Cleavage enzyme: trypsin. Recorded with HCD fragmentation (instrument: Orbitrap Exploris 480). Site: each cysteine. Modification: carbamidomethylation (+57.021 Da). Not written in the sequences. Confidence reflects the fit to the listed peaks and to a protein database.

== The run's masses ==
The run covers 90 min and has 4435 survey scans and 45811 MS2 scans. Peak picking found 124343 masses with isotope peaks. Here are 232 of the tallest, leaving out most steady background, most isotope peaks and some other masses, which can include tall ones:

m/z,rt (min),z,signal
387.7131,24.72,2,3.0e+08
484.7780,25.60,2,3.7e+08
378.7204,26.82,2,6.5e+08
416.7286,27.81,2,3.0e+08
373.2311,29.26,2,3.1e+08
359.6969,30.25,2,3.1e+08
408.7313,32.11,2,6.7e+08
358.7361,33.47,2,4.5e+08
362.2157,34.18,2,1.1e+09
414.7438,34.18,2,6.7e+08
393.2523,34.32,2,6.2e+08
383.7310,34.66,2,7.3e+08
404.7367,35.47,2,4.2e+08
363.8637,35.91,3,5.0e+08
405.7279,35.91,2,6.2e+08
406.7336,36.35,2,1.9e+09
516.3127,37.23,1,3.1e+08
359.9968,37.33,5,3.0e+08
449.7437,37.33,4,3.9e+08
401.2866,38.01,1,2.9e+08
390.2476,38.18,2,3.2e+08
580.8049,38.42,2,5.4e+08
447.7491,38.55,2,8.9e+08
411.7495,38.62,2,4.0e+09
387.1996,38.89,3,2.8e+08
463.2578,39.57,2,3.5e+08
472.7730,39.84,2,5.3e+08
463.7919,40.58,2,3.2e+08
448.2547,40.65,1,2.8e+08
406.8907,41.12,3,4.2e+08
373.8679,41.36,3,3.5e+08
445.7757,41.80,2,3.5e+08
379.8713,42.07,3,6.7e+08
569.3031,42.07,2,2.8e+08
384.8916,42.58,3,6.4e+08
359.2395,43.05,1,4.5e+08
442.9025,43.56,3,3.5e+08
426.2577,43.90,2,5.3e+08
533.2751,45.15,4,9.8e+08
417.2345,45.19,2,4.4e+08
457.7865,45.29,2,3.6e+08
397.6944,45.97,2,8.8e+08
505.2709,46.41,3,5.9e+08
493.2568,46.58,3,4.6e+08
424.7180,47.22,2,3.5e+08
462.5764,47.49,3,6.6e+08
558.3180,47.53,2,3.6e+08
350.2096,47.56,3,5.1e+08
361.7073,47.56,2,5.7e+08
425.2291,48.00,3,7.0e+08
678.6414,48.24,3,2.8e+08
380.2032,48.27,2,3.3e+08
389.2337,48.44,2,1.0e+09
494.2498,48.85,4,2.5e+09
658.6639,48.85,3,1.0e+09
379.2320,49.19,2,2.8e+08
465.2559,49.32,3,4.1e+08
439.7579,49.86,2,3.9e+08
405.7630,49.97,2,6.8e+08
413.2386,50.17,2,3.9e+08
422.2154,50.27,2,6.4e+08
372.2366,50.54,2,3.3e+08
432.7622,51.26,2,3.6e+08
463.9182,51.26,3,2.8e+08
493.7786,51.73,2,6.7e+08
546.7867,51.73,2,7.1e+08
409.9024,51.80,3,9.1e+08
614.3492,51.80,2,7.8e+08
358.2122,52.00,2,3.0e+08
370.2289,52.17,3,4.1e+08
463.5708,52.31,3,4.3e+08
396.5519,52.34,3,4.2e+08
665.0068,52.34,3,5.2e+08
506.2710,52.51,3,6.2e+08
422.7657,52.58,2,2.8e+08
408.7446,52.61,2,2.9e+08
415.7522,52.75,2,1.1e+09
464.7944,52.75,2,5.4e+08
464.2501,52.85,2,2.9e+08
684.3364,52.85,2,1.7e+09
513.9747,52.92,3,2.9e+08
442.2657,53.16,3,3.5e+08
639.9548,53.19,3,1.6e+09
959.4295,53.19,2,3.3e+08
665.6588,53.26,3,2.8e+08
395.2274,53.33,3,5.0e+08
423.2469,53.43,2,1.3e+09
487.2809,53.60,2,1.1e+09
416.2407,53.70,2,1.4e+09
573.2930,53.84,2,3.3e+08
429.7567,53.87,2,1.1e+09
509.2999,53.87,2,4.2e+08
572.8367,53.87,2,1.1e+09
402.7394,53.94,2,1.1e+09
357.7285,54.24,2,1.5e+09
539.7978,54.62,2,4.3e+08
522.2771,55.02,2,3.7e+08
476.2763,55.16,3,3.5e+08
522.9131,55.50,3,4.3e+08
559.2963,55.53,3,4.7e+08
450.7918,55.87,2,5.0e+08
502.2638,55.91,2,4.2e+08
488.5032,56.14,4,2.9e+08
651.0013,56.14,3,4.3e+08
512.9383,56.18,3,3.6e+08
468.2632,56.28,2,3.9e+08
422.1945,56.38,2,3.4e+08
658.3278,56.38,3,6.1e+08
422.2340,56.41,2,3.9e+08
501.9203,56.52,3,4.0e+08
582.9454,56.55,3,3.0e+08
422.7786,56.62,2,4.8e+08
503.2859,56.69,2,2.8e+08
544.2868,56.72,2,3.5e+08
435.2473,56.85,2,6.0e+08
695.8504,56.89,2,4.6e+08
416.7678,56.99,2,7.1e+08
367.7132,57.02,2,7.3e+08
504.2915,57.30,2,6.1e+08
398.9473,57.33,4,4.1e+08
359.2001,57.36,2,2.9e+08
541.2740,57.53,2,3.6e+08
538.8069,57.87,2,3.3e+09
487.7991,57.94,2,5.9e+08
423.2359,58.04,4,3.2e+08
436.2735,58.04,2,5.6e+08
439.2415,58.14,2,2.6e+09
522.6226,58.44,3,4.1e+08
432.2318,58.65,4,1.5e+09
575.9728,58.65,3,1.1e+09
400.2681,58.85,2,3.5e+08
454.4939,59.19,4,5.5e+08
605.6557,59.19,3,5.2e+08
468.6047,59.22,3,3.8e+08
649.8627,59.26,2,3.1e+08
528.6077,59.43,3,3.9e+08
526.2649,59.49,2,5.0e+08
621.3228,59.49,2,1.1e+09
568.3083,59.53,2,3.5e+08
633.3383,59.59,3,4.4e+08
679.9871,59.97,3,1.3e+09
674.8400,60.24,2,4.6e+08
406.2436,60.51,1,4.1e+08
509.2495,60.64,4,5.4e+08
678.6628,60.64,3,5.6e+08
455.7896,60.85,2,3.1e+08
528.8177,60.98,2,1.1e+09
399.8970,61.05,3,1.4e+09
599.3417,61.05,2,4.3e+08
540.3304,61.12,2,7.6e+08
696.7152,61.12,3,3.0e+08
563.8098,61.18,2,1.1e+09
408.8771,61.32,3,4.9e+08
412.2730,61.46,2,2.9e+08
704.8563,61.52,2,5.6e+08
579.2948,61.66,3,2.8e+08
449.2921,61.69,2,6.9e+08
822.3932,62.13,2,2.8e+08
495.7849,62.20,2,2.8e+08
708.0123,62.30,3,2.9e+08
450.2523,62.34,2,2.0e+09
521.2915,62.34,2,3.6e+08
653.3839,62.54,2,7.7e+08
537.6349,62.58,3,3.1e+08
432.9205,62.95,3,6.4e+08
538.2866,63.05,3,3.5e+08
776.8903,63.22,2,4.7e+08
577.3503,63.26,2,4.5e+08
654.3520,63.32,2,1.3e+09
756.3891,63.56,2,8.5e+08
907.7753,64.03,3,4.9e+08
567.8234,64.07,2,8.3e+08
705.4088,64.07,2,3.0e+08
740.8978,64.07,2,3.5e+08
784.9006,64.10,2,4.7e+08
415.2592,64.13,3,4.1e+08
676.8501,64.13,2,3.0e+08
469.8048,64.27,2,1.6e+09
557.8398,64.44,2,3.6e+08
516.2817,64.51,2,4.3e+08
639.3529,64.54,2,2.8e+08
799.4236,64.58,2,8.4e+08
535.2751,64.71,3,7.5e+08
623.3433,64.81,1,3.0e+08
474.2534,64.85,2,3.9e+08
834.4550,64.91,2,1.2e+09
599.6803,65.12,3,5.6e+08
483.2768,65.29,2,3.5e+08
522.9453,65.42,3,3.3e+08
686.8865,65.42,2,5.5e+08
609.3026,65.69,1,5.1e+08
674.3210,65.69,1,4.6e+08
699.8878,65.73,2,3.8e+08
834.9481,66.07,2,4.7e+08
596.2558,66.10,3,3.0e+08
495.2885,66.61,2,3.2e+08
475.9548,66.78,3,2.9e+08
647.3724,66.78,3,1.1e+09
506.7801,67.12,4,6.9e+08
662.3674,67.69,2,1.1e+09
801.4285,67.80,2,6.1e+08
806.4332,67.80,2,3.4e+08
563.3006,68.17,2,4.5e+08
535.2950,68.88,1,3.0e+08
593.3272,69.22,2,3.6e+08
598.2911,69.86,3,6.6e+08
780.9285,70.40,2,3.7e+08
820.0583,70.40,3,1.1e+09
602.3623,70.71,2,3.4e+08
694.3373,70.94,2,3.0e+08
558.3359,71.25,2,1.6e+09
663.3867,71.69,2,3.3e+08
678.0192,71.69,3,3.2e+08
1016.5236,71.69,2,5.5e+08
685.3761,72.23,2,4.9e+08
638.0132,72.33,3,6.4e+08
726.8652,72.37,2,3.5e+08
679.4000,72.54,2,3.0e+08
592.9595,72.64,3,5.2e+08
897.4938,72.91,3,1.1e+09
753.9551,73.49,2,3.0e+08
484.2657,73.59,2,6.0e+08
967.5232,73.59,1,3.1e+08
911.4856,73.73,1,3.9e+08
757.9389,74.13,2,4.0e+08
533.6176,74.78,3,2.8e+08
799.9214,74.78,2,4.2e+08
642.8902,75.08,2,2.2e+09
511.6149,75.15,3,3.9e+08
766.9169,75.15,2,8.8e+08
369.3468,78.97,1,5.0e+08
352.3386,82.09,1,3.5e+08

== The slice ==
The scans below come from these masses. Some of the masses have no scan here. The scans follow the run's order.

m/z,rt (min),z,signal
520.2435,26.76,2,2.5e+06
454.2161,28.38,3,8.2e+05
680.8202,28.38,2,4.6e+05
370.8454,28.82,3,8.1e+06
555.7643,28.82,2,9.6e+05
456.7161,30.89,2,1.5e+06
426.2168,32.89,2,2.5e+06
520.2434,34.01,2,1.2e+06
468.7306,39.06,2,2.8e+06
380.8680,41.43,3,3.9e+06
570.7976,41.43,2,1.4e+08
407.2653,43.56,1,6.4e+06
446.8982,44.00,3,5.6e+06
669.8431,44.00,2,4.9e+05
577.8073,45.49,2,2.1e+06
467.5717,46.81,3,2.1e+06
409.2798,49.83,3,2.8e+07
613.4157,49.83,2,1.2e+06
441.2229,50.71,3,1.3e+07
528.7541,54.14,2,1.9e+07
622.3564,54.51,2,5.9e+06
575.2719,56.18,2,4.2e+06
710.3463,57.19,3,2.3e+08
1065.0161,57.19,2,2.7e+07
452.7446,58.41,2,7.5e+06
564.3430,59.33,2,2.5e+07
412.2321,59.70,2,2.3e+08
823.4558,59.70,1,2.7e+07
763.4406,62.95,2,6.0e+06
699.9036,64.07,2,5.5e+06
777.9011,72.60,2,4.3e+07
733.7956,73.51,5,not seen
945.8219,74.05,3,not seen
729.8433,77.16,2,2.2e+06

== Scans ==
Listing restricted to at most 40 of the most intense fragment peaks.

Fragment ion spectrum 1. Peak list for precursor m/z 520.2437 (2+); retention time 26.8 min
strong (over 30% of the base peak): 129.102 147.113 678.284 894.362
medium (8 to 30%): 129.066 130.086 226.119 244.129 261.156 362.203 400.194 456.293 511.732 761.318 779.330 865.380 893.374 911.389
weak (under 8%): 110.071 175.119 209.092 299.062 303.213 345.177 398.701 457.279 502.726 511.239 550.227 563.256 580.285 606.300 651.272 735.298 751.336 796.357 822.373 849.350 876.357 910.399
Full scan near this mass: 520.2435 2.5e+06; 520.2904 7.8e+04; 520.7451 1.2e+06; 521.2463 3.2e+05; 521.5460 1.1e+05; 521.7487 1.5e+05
Annotation:
129.102 y1-18
678.284 b6
147.113 y1
893.374 b8
130.086 y1-17
779.330 b7
362.203 y3
761.318 b7-18
511.732 p-17^2
400.194 b4
261.156 y2
129.066 b2
244.129 y2-17
865.380 a8
511.239 p-18^2
751.336 a7
563.256 b5
345.177 y3-17
398.701 y6^2
550.227 int. DRYD
Rank 1: GADRYDTNK (confidence 0.99)

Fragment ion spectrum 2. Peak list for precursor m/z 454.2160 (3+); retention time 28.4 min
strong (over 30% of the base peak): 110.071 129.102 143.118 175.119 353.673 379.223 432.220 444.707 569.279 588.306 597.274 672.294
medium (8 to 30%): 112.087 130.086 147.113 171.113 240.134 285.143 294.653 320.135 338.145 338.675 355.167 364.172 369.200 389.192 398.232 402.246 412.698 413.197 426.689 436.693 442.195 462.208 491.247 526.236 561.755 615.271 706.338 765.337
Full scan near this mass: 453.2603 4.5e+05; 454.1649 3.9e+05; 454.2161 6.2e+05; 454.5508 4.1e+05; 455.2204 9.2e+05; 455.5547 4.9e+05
Annotation:
129.102 y1-18
672.294 b6
112.087 immonium R-17
294.653 y5^2
491.247 y4
147.113 y1
615.271 b5
130.086 y1-17
442.195 int. PTQD
Rank 1: VREDDGTPTQDK (confidence 0.90)

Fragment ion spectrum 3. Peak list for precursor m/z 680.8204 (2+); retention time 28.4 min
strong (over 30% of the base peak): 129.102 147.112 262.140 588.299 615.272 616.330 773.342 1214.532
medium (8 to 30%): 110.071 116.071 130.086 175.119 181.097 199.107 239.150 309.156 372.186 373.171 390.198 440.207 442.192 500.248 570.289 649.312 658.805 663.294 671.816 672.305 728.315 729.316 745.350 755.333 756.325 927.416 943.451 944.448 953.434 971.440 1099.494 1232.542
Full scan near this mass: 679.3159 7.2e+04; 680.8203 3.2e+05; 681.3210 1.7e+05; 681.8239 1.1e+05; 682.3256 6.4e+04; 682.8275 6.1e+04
Same neutral mass as scan 2, in a different charge state and at about the same time. The peaks in common include that scan's b5, b6 and y1.
Annotation:
773.342 b7
588.299 y5
262.140 y2
615.272 b5
129.102 y1-18
1214.532 b11
147.112 y1
671.816 p-18^2
672.305 b6
971.440 b9
373.171 y3-17
442.192 int. PTQD
755.333 b7-18
745.350 a7
130.086 y1-17
1099.494 b10
500.248 b4
372.186 y3-18
239.150 b2-17
390.198 y3
953.434 b9-18
943.451 a9
570.289 y5-18
199.107 int. TP
181.097 int. TP-18
756.325 b7-17
Rank 1: VREDDGTPTQDK (confidence 0.99)

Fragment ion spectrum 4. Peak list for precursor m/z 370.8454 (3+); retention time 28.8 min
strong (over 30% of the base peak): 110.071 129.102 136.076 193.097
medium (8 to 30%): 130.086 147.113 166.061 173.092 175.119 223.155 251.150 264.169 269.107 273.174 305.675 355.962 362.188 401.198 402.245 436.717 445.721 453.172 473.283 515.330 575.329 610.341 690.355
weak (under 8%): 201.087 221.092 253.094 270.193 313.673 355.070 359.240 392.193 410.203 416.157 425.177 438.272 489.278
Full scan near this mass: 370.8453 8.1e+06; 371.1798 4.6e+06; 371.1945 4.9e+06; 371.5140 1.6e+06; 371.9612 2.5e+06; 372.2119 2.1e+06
Annotation:
136.076 immonium Y
193.097 a2
110.071 immonium H
129.102 y1-18
445.721 y7^2
147.113 y1
173.092 int. AE-28
130.086 y1-17
436.717 y7-18^2
690.355 y5
453.172 int. AEDH
575.329 y4
401.198 y6-18^2
253.094 int. DH
201.087 int. AE
416.157 int. DHY
438.272 y3
410.203 y6^2
221.092 b2
Rank 1: GYAEDHYKK (confidence 0.99)

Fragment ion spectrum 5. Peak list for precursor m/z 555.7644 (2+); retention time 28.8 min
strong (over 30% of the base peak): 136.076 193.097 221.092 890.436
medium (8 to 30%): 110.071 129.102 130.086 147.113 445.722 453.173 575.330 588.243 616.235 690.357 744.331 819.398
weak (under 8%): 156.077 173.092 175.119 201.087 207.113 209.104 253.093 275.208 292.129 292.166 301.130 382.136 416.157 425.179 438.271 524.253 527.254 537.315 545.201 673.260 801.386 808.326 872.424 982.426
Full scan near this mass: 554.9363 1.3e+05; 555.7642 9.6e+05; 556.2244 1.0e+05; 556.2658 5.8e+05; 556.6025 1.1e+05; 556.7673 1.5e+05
The same neutral mass as scan 4, in a different charge state and at about the same time. Shared peaks include scan 4's b2, y1, y3, y4, y5 and y7^2.
Annotation:
193.097 a2
136.076 immonium Y
890.436 y7
221.092 b2
129.102 y1-18
147.113 y1
110.071 immonium H
819.398 y6
575.330 y4
445.722 y7^2
130.086 y1-17
690.357 y5
453.173 int. AEDH
275.208 y2
438.271 y3
292.129 b3
382.136 int. EDH
527.254 y8^2
801.386 y6-18
301.130 int. HY
253.093 int. DH
416.157 int. DHY
201.087 int. AE
872.424 y7-18
173.092 int. AE-28
673.260 b6
292.166 int. YK
545.201 int. EDHY
Rank 1: GYAEDHYKK (confidence 0.99)

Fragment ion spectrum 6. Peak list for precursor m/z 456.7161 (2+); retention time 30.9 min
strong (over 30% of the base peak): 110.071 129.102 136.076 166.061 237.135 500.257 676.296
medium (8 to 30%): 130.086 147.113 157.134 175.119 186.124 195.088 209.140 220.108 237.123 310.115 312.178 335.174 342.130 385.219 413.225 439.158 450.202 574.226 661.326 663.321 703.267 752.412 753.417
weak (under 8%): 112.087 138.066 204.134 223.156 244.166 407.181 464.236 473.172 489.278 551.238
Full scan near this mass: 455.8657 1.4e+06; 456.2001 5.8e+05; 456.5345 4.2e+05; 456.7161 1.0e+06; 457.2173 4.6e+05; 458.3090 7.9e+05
Annotation:
110.071 immonium H
676.296 y6
129.102 y1-18
237.135 b2
342.130 int. PED
147.113 y1
209.140 a2
335.174 y3
450.202 y4
130.086 y1-17
186.124 y2-18
204.134 y2
473.172 int. PEDM
407.181 y7^2
Rank 1: VHPEDMGK (confidence 0.99)

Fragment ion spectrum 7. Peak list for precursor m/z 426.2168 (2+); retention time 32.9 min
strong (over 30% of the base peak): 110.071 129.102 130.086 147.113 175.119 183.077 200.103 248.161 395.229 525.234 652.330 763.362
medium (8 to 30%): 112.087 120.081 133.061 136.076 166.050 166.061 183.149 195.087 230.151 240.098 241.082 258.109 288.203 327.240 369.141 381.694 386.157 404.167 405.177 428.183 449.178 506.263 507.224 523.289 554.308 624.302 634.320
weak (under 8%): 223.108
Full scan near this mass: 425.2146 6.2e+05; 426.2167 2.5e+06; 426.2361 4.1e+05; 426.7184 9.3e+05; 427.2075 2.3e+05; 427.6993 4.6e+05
Annotation:
129.102 y1-18
652.330 y5
147.113 y1
763.362 y6-17
183.077 b2-17
395.229 y3
248.161 y2
200.103 b2
130.086 y1-17
634.320 y5-18
258.109 int. QE
120.081 immonium F
381.694 y6-18^2
240.098 int. QE-18
506.263 y4-17
523.289 y4
230.151 y2-18
405.177 int. EQF
Rank 1: AQEQFTK (confidence 0.99)

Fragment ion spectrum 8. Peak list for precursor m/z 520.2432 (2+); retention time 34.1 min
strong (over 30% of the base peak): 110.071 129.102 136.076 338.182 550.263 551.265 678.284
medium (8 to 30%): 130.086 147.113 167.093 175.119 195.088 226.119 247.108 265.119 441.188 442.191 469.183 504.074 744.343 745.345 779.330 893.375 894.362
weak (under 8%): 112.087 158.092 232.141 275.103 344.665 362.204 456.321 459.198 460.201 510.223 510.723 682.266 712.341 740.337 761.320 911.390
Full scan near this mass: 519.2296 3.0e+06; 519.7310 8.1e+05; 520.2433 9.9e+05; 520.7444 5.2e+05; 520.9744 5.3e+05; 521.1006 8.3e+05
Same precursor as scan 1, but 7 min later. The peaks in common include that scan's b6, b7, b8, y1 and y3.
Annotation:
129.102 y1-18
678.284 b6
136.076 immonium Y
147.113 y1
130.086 y1-17
893.375 b8
779.330 b7
362.204 y3
112.087 immonium R-17
761.320 b7-18
460.201 y4-17
Rank 1: GADRYDTNK (confidence 0.65) / something unlisted (confidence 0.35)

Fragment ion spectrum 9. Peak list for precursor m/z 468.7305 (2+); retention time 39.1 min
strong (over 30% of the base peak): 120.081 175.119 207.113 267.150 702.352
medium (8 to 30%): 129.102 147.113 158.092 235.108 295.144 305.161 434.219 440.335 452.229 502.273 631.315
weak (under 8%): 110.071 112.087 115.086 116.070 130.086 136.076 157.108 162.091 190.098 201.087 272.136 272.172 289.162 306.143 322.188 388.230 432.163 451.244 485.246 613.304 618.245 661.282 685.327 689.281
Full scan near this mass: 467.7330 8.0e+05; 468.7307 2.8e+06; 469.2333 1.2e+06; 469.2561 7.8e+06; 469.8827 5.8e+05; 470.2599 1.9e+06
Annotation:
175.119 y1
207.113 a2
702.352 y6
120.081 immonium F
631.315 y5
502.273 y4
235.108 b2
158.092 y1-17
112.087 immonium R-17
272.136 y2-17
289.162 y2
485.246 y4-17
388.230 y3
685.327 y6-17
613.304 y5-18
157.108 y1-18
201.087 int. AE
306.143 b3
Rank 1: SFAENVNR (confidence 0.99)

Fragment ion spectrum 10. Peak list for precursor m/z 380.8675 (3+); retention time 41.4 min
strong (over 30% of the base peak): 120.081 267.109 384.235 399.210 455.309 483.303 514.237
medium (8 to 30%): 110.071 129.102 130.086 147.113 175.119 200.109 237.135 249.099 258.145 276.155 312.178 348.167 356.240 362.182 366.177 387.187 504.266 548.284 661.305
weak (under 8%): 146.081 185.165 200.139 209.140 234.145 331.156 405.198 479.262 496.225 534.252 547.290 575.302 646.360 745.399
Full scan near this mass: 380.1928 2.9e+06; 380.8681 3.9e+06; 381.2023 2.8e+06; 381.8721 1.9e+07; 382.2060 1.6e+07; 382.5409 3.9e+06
Annotation:
110.071 immonium H
348.167 b3-18
147.113 y1
366.177 b3
387.187 y3-18
129.102 y1-18
237.135 b2
504.266 y4
548.284 b5-18
258.145 y2-18
276.155 y2
130.086 y1-17
575.302 y5
479.262 b4
209.140 a2
405.198 y3
Rank 1: HVEISAVEEK (confidence 0.99)

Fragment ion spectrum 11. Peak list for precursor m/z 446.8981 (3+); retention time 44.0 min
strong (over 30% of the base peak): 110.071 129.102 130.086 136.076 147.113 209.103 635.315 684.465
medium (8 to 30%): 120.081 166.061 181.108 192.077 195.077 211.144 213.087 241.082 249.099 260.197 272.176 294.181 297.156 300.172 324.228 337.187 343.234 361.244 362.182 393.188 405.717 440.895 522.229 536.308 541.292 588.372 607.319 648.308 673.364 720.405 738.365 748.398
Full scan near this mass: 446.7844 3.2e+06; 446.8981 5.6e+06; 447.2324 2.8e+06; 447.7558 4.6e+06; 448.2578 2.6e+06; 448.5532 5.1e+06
Annotation:
129.102 y1-18
147.113 y1
110.071 immonium H
130.086 y1-17
294.181 y2
120.081 immonium F
673.364 y5
405.717 y6^2
393.188 b7-18^2
648.308 b6-18
536.308 y4
241.082 b2-17
337.187 y5^2
541.292 y9^2
440.895 p-18^3
Rank 1: QEASLHHIEFK (confidence 0.99)

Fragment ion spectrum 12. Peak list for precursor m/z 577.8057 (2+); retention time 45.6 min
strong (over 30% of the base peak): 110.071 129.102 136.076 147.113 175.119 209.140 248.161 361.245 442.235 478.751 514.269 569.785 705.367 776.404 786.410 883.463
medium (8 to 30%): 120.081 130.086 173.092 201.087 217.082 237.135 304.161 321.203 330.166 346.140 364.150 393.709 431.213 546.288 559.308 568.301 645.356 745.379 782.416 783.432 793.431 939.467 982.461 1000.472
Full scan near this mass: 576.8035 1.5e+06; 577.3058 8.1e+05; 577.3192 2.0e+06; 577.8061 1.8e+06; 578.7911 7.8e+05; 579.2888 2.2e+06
Annotation: -
Rank 1: none found

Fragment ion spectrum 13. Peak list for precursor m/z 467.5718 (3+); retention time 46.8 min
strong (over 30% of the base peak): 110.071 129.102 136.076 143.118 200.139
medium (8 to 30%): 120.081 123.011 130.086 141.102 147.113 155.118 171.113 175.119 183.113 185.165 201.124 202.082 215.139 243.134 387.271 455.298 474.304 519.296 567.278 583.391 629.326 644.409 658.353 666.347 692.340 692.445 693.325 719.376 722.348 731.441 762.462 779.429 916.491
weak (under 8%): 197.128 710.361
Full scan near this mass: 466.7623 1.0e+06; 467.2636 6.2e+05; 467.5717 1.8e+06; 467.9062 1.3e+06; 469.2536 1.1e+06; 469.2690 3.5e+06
Annotation:
129.102 y1-18
110.071 immonium H
136.076 immonium Y
200.139 a2
147.113 y1
130.086 y1-17
666.347 y5
567.278 y4
916.491 y7
779.429 y6
Rank 1: NLPCHIVYQEK (confidence 0.95)

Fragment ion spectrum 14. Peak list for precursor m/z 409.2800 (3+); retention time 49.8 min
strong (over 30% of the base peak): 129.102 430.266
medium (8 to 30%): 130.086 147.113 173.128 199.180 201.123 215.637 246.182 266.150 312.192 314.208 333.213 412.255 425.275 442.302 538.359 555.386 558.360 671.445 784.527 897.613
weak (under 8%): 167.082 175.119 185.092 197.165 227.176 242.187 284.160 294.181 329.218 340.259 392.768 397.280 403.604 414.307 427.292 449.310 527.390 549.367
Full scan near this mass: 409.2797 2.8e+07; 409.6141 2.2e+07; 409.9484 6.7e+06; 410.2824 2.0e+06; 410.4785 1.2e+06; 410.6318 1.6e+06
Annotation:
129.102 y1-18
430.266 y4
173.128 int. SL-28
147.113 y1
671.445 y6
130.086 y1-17
425.275 b4-17
201.123 int. SL
558.360 y5
314.208 int. SLL
442.302 b4
784.527 y7
412.255 y4-18
199.180 int. LL-28
555.386 b5
538.359 b5-17
312.192 b3-17
266.150 int. PSV-18
897.613 y8
333.213 y3
246.182 y2
215.637 y4^2
284.160 int. PSV
403.604 p-17^3
449.310 y8^2
185.092 int. PS
549.367 y10^2
227.176 int. LL
242.187 int. LK
527.390 a5
167.082 int. PS-18
340.259 int. LLI
427.292 int. SLLI
392.768 y7^2
414.307 a4
329.218 b3
Rank 1: KSLLILKPSVK (confidence 0.99)

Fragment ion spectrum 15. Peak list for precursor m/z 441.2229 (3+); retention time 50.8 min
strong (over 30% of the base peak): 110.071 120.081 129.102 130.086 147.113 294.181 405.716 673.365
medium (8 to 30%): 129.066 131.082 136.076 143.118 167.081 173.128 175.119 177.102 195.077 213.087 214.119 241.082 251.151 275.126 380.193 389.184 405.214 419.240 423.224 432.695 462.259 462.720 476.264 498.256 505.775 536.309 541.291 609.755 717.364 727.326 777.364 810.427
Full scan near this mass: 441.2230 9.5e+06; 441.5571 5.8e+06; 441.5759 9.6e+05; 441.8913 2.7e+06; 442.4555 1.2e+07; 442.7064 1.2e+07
Relative to scan 11, the neutral mass is about 17.03 Da lighter. Recurring here: that scan's y1, y2, y4, y5, y6^2 and y9^2.
Annotation:
120.081 immonium F
110.071 immonium H
129.102 y1-18
147.113 y1
294.181 y2
405.716 y6^2
673.365 y5
130.086 y1-17
241.082 b2
213.087 a2
505.775 y8^2
251.151 int. LH
541.291 y9^2
536.309 y4
810.427 y6
380.193 int. HIE
405.214 y3-18
462.259 y7^2
275.126 int. HH
423.224 y3
Rank 1: (pyro)-QEASLHHIEFK (confidence 0.99)

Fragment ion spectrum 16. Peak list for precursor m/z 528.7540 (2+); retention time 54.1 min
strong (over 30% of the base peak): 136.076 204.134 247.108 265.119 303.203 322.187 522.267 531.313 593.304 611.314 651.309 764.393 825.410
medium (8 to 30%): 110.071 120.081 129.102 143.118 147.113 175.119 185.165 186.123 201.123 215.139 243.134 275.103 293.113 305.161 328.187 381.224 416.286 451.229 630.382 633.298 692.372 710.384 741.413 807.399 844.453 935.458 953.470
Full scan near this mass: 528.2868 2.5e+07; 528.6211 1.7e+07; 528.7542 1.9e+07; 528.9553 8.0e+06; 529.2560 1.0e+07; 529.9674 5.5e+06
Annotation:
651.309 y5
265.119 a2
522.267 y4
764.393 y6
136.076 immonium Y
322.187 y2
215.139 int. LE-28
175.119 y1
633.298 y5-18
451.229 y3
293.113 b2
243.134 int. LE
305.161 y2-17
275.103 b2-18
120.081 immonium F
Rank 1: EYLEAEFR (confidence 0.99)

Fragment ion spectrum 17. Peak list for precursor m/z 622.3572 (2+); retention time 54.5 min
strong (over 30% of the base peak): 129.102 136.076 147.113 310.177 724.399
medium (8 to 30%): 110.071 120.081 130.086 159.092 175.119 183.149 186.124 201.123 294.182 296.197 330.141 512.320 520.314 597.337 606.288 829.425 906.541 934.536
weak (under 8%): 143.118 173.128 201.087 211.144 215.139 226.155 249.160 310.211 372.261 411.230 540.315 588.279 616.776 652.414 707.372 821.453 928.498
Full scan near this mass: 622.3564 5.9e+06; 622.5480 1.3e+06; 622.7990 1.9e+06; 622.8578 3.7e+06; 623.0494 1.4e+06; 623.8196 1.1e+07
Annotation:
724.399 b6
129.102 y1-18
310.177 y2
147.113 y1
136.076 immonium Y
520.314 y4
934.536 b8
906.541 a8
130.086 y1-17
183.149 int. LP-28
512.320 b4
211.144 int. LP
821.453 b7
707.372 b6-17
411.230 b7^2
Rank 1: REILPDPIYK (confidence 0.99)

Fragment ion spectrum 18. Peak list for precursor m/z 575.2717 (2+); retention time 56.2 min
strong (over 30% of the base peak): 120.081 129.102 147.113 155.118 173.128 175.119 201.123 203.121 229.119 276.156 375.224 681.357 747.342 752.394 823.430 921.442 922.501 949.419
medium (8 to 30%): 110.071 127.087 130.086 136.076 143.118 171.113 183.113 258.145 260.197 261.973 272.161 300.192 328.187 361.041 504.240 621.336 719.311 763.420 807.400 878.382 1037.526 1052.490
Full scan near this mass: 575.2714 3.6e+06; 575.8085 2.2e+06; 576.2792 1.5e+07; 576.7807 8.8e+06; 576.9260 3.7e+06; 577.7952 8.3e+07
Annotation:
201.123 b2
173.128 a2
949.419 y8
747.342 y6
175.119 y1
878.382 y7
183.113 b2-18
272.161 b3
504.240 y4
Rank 1: SLAMGWAEER (confidence 0.99)

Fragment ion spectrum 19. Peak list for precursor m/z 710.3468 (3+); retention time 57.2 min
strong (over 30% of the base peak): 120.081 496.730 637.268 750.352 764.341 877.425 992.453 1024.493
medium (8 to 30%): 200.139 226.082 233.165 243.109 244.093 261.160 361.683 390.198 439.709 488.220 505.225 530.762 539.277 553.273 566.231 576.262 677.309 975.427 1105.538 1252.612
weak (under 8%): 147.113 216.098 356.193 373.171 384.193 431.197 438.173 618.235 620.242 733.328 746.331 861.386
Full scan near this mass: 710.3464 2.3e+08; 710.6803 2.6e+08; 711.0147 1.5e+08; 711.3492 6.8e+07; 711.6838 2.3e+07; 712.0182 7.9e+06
Annotation:
764.341 y7
1024.493 y9
877.425 y8
992.453 b9
750.352 b7
496.730 b9^2
120.081 immonium F
637.268 b6
677.309 y6
553.273 b10^2
576.262 y5
439.709 b8^2
390.198 y3
1105.538 b10
505.225 y4
233.165 int. IF-28
488.220 b9-17^2
566.231 b5
243.109 int. QN
1252.612 b11
244.093 b2
975.427 b9-17
261.160 int. IF
226.082 b2-18
438.173 b4
431.197 b8-17^2
733.328 b7-17
620.242 b6-17
373.171 y3-17
356.193 int. IQN
216.098 a2
746.331 y7-18
861.386 b8-17
147.113 y1
Rank 1: NEGHQAIQNIFISTADNEK (confidence 0.99)

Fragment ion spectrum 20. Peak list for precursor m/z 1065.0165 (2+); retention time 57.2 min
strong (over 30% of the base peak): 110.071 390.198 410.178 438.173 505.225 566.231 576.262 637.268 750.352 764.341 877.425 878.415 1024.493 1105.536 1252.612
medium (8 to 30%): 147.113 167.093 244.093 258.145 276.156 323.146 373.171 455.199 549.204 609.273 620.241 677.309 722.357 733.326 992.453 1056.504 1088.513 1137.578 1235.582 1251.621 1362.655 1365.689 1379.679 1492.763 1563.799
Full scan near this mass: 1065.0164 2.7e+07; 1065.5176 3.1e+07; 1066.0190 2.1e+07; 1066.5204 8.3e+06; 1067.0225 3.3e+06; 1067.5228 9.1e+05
The same neutral mass as scan 19, at another charge and at about the same time. The peaks in common include that scan's y1, y3, y4, y5, y6, y7, y8 and y9.
Annotation:
764.341 y7
637.268 b6
566.231 b5
1024.493 y9
750.352 b7
438.173 b4
390.198 y3
1252.612 b11
1105.536 b10
877.425 y8
878.415 b8
110.071 immonium H
576.262 y5
505.225 y4
410.178 a4
677.309 y6
1379.679 y12
992.453 b9
1563.799 y14
1251.621 y11
1056.504 p-17^2
1492.763 y13
1365.689 b12
1362.655 y12-17
620.241 b6-17
549.204 b5-17
1137.578 y10
733.326 b7-17
1088.513 b10-17
147.113 y1
1235.582 b11-17
722.357 a7
323.146 int. GHQ
609.273 a6
276.156 y2
244.093 b2
373.171 y3-17
258.145 y2-18
Rank 1: NEGHQAIQNIFISTADNEK (confidence 0.99)

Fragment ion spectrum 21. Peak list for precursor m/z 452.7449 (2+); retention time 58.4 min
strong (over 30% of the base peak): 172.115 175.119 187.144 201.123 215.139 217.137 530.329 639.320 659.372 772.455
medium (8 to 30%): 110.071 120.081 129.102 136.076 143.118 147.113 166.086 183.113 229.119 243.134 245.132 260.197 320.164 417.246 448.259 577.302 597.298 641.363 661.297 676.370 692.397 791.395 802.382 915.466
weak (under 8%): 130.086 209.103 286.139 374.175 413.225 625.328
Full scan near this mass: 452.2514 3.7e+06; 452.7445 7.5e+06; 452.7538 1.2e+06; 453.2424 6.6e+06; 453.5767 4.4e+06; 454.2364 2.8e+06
Annotation:
201.123 a2
791.395 y7
129.102 y1-18
229.119 b2
676.370 y6
147.113 y1
577.302 y5
448.259 y4
260.197 y2
130.086 y1-17
286.139 int. VEG
Rank 1: LDVEGMLK (confidence 0.98)

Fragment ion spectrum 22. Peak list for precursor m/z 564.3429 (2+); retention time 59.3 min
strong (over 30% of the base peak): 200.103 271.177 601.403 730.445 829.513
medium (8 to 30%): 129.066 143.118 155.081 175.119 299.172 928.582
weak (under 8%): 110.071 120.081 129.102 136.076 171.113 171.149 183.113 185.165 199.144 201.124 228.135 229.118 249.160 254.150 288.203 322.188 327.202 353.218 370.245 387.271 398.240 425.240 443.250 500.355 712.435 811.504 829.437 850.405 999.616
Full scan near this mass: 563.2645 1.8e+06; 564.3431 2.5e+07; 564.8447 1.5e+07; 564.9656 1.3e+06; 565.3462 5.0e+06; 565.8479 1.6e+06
Annotation:
829.513 y7
730.445 y6
200.103 b3
601.403 y5
271.177 y2-17
299.172 b4
928.582 y8
129.066 b2
175.119 y1
143.118 int. AV-28
387.271 y3
171.149 int. VV-28
228.135 int. GAV
500.355 y4
712.435 y6-18
370.245 y3-17
288.203 y2
171.113 int. AV
199.144 int. VV
811.504 y7-18
443.250 int. VETL
201.124 int. VE-28
229.118 int. VE
999.616 y9
398.240 b5
327.202 int. GAVV
Rank 1: AGAVVETLVIR (confidence 0.99)

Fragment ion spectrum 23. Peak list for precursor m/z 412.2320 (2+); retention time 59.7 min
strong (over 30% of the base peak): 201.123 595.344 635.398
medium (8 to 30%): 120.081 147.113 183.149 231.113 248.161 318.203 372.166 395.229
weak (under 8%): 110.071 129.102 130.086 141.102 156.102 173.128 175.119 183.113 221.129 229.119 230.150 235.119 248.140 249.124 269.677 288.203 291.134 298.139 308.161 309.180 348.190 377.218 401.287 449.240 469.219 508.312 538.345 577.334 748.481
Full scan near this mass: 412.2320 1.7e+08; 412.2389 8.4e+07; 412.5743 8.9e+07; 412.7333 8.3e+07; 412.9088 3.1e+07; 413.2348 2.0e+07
Annotation:
201.123 a2
595.344 y5
395.229 y3
248.161 y2
120.081 immonium F
147.113 y1
231.113 int. FT-18
229.119 b2
129.102 y1-18
508.312 y4
348.190 int. SIF
230.150 y2-18
249.124 int. FT
130.086 y1-17
377.218 y3-18
577.334 y5-18
221.129 int. FT-28
449.240 int. SIFT
298.139 b3-18
Rank 1: DLSIFTK (confidence 0.99)
Looks chimeric with: QFNPLPHLIR, charge 3, m/z 412.24; its peaks: y1 175.119, y2 288.203, y3 401.287, y4 538.345, y5 635.398, y6 748.481

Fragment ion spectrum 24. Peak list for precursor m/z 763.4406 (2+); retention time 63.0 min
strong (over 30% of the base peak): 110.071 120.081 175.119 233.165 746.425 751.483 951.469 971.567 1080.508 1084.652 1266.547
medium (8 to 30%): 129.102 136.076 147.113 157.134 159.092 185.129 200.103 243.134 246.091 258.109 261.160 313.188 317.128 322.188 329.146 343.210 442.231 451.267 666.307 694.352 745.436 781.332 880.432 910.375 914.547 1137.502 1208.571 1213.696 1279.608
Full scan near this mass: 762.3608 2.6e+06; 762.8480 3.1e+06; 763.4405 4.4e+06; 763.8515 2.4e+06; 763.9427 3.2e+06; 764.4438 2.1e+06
Annotation:
751.483 y7
971.567 y9
1084.652 y10
136.076 immonium Y
1213.696 y11
914.547 y8
313.188 b3
185.129 b2
157.134 a2
329.146 int. AQE
442.231 b4
343.210 y3
Rank 1: IAQELGYPVVIRPA (confidence 0.99)

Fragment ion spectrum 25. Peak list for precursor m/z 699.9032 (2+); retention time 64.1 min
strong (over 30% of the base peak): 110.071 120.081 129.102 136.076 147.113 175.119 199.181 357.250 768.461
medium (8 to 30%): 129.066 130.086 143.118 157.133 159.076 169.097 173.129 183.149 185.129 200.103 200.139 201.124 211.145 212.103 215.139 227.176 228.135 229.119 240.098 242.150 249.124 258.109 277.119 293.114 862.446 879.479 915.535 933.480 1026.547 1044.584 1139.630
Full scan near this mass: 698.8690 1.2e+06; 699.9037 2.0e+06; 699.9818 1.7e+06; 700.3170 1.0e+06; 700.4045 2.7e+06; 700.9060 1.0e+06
Annotation:
120.081 immonium F
129.102 y1-18
357.250 y3
199.181 a2
768.461 y7
147.113 y1
227.176 b2
130.086 y1-17
915.535 y8
1044.584 y9
Rank 1: LLQEFPNSIPLK (confidence 0.99)

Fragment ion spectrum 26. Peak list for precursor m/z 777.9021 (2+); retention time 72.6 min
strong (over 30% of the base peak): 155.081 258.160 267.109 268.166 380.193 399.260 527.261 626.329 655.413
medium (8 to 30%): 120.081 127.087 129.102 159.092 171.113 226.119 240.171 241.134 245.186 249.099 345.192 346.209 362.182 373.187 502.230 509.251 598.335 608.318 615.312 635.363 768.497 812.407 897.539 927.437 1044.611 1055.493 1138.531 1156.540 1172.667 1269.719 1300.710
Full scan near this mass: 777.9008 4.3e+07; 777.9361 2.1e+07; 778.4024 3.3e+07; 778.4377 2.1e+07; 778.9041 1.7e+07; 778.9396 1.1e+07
Annotation:
399.260 y4
155.081 int. PG
268.166 int. PGL
626.329 b5
380.193 b3
267.109 b2
527.261 b4
245.186 y2
1156.540 b9
812.407 b6
1055.493 b8
927.437 b7
1138.531 b9-18
249.099 b2-18
509.251 b4-18
159.092 immonium W
608.318 b5-18
362.182 b3-18
120.081 immonium F
598.335 a5
127.087 int. PG-28
171.113 int. GL
Rank 1: EHIFVWDQTPGLI (confidence 0.99)

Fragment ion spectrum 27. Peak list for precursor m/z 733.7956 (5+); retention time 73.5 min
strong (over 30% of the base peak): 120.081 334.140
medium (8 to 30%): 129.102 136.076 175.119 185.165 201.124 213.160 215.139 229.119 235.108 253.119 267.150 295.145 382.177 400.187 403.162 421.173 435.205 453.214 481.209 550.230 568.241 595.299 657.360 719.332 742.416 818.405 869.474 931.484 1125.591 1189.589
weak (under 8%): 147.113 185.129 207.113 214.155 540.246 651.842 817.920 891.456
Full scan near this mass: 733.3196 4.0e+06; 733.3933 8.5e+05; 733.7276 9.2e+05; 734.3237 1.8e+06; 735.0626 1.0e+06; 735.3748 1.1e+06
Annotation:
120.081 immonium F
136.076 immonium Y
657.360 y11^2
742.416 y13^2
175.119 y1
817.920 b14^2
891.456 b15^2
Rank 1: ERIGETIYRLGMTNFLTSVGLPAVPQMVYRPR (confidence 0.60) / something unlisted (confidence 0.40)

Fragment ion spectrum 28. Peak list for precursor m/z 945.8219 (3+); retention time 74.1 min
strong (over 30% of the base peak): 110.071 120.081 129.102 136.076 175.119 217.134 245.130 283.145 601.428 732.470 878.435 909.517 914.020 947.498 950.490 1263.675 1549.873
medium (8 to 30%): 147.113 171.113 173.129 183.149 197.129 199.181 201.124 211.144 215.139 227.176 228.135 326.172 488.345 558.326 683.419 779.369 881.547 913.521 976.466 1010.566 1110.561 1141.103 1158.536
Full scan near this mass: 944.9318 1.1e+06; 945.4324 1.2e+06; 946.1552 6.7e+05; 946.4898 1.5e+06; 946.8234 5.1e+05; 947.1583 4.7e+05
Annotation:
120.081 immonium F
136.076 immonium Y
909.517 y8
283.145 a2
110.071 immonium H
175.119 y1
1549.873 y14
1010.566 y9
1141.103 y20^2
683.419 y6
Rank 1: YFPFYGVQFHPESILTPEGPQILR (confidence 0.90)

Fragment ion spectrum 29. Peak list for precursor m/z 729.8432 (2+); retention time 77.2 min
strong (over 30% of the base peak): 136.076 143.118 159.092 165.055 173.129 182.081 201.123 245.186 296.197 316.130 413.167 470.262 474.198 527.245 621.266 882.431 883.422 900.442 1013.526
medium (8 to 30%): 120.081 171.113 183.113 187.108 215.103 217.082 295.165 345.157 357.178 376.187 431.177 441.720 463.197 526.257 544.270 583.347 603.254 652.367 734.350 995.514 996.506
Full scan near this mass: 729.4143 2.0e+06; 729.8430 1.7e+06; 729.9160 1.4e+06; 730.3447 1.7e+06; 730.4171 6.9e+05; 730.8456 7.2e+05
Annotation:
159.092 immonium W
182.081 y1
136.076 immonium Y
474.198 b4
621.266 b5
120.081 immonium F
345.157 b3
431.177 int. DVDT
463.197 int. WEF
295.165 y2
376.187 int. FID
603.254 b5-18
734.350 b6
Rank 1: SAWEFIDVDTLY (confidence 0.99)

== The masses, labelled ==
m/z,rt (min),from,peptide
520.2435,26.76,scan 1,GADRYDTNK
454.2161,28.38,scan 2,VREDDGTPTQDK
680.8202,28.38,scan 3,VREDDGTPTQDK
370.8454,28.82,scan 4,GYAEDHYKK
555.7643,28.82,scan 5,GYAEDHYKK
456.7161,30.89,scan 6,VHPEDMGK
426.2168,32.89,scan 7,AQEQFTK
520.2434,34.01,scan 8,GADRYDTNK (uncertain)
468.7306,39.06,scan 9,SFAENVNR
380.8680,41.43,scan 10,HVEISAVEEK
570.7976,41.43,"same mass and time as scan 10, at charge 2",HVEISAVEEK
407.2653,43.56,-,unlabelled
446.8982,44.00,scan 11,QEASLHHIEFK
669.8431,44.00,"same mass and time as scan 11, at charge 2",QEASLHHIEFK
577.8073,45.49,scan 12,unlabelled
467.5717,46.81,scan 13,NLPCHIVYQEK
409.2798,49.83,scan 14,KSLLILKPSVK
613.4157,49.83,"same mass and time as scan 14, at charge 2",KSLLILKPSVK
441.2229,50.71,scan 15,(pyro)-QEASLHHIEFK
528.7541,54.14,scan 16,EYLEAEFR
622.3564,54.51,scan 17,REILPDPIYK
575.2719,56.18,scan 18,SLAMGWAEER
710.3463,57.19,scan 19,NEGHQAIQNIFISTADNEK
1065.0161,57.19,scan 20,NEGHQAIQNIFISTADNEK
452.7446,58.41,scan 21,LDVEGMLK
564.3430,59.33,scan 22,AGAVVETLVIR
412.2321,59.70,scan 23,DLSIFTK
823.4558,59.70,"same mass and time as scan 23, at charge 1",DLSIFTK
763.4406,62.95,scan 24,IAQELGYPVVIRPA
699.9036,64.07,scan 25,LLQEFPNSIPLK
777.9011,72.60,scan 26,EHIFVWDQTPGLI
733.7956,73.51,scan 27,ERIGETIYRLGMTNFLTSVGLPAVPQMVYRPR (uncertain)
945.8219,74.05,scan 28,YFPFYGVQFHPESILTPEGPQILR
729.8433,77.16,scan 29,SAWEFIDVDTLY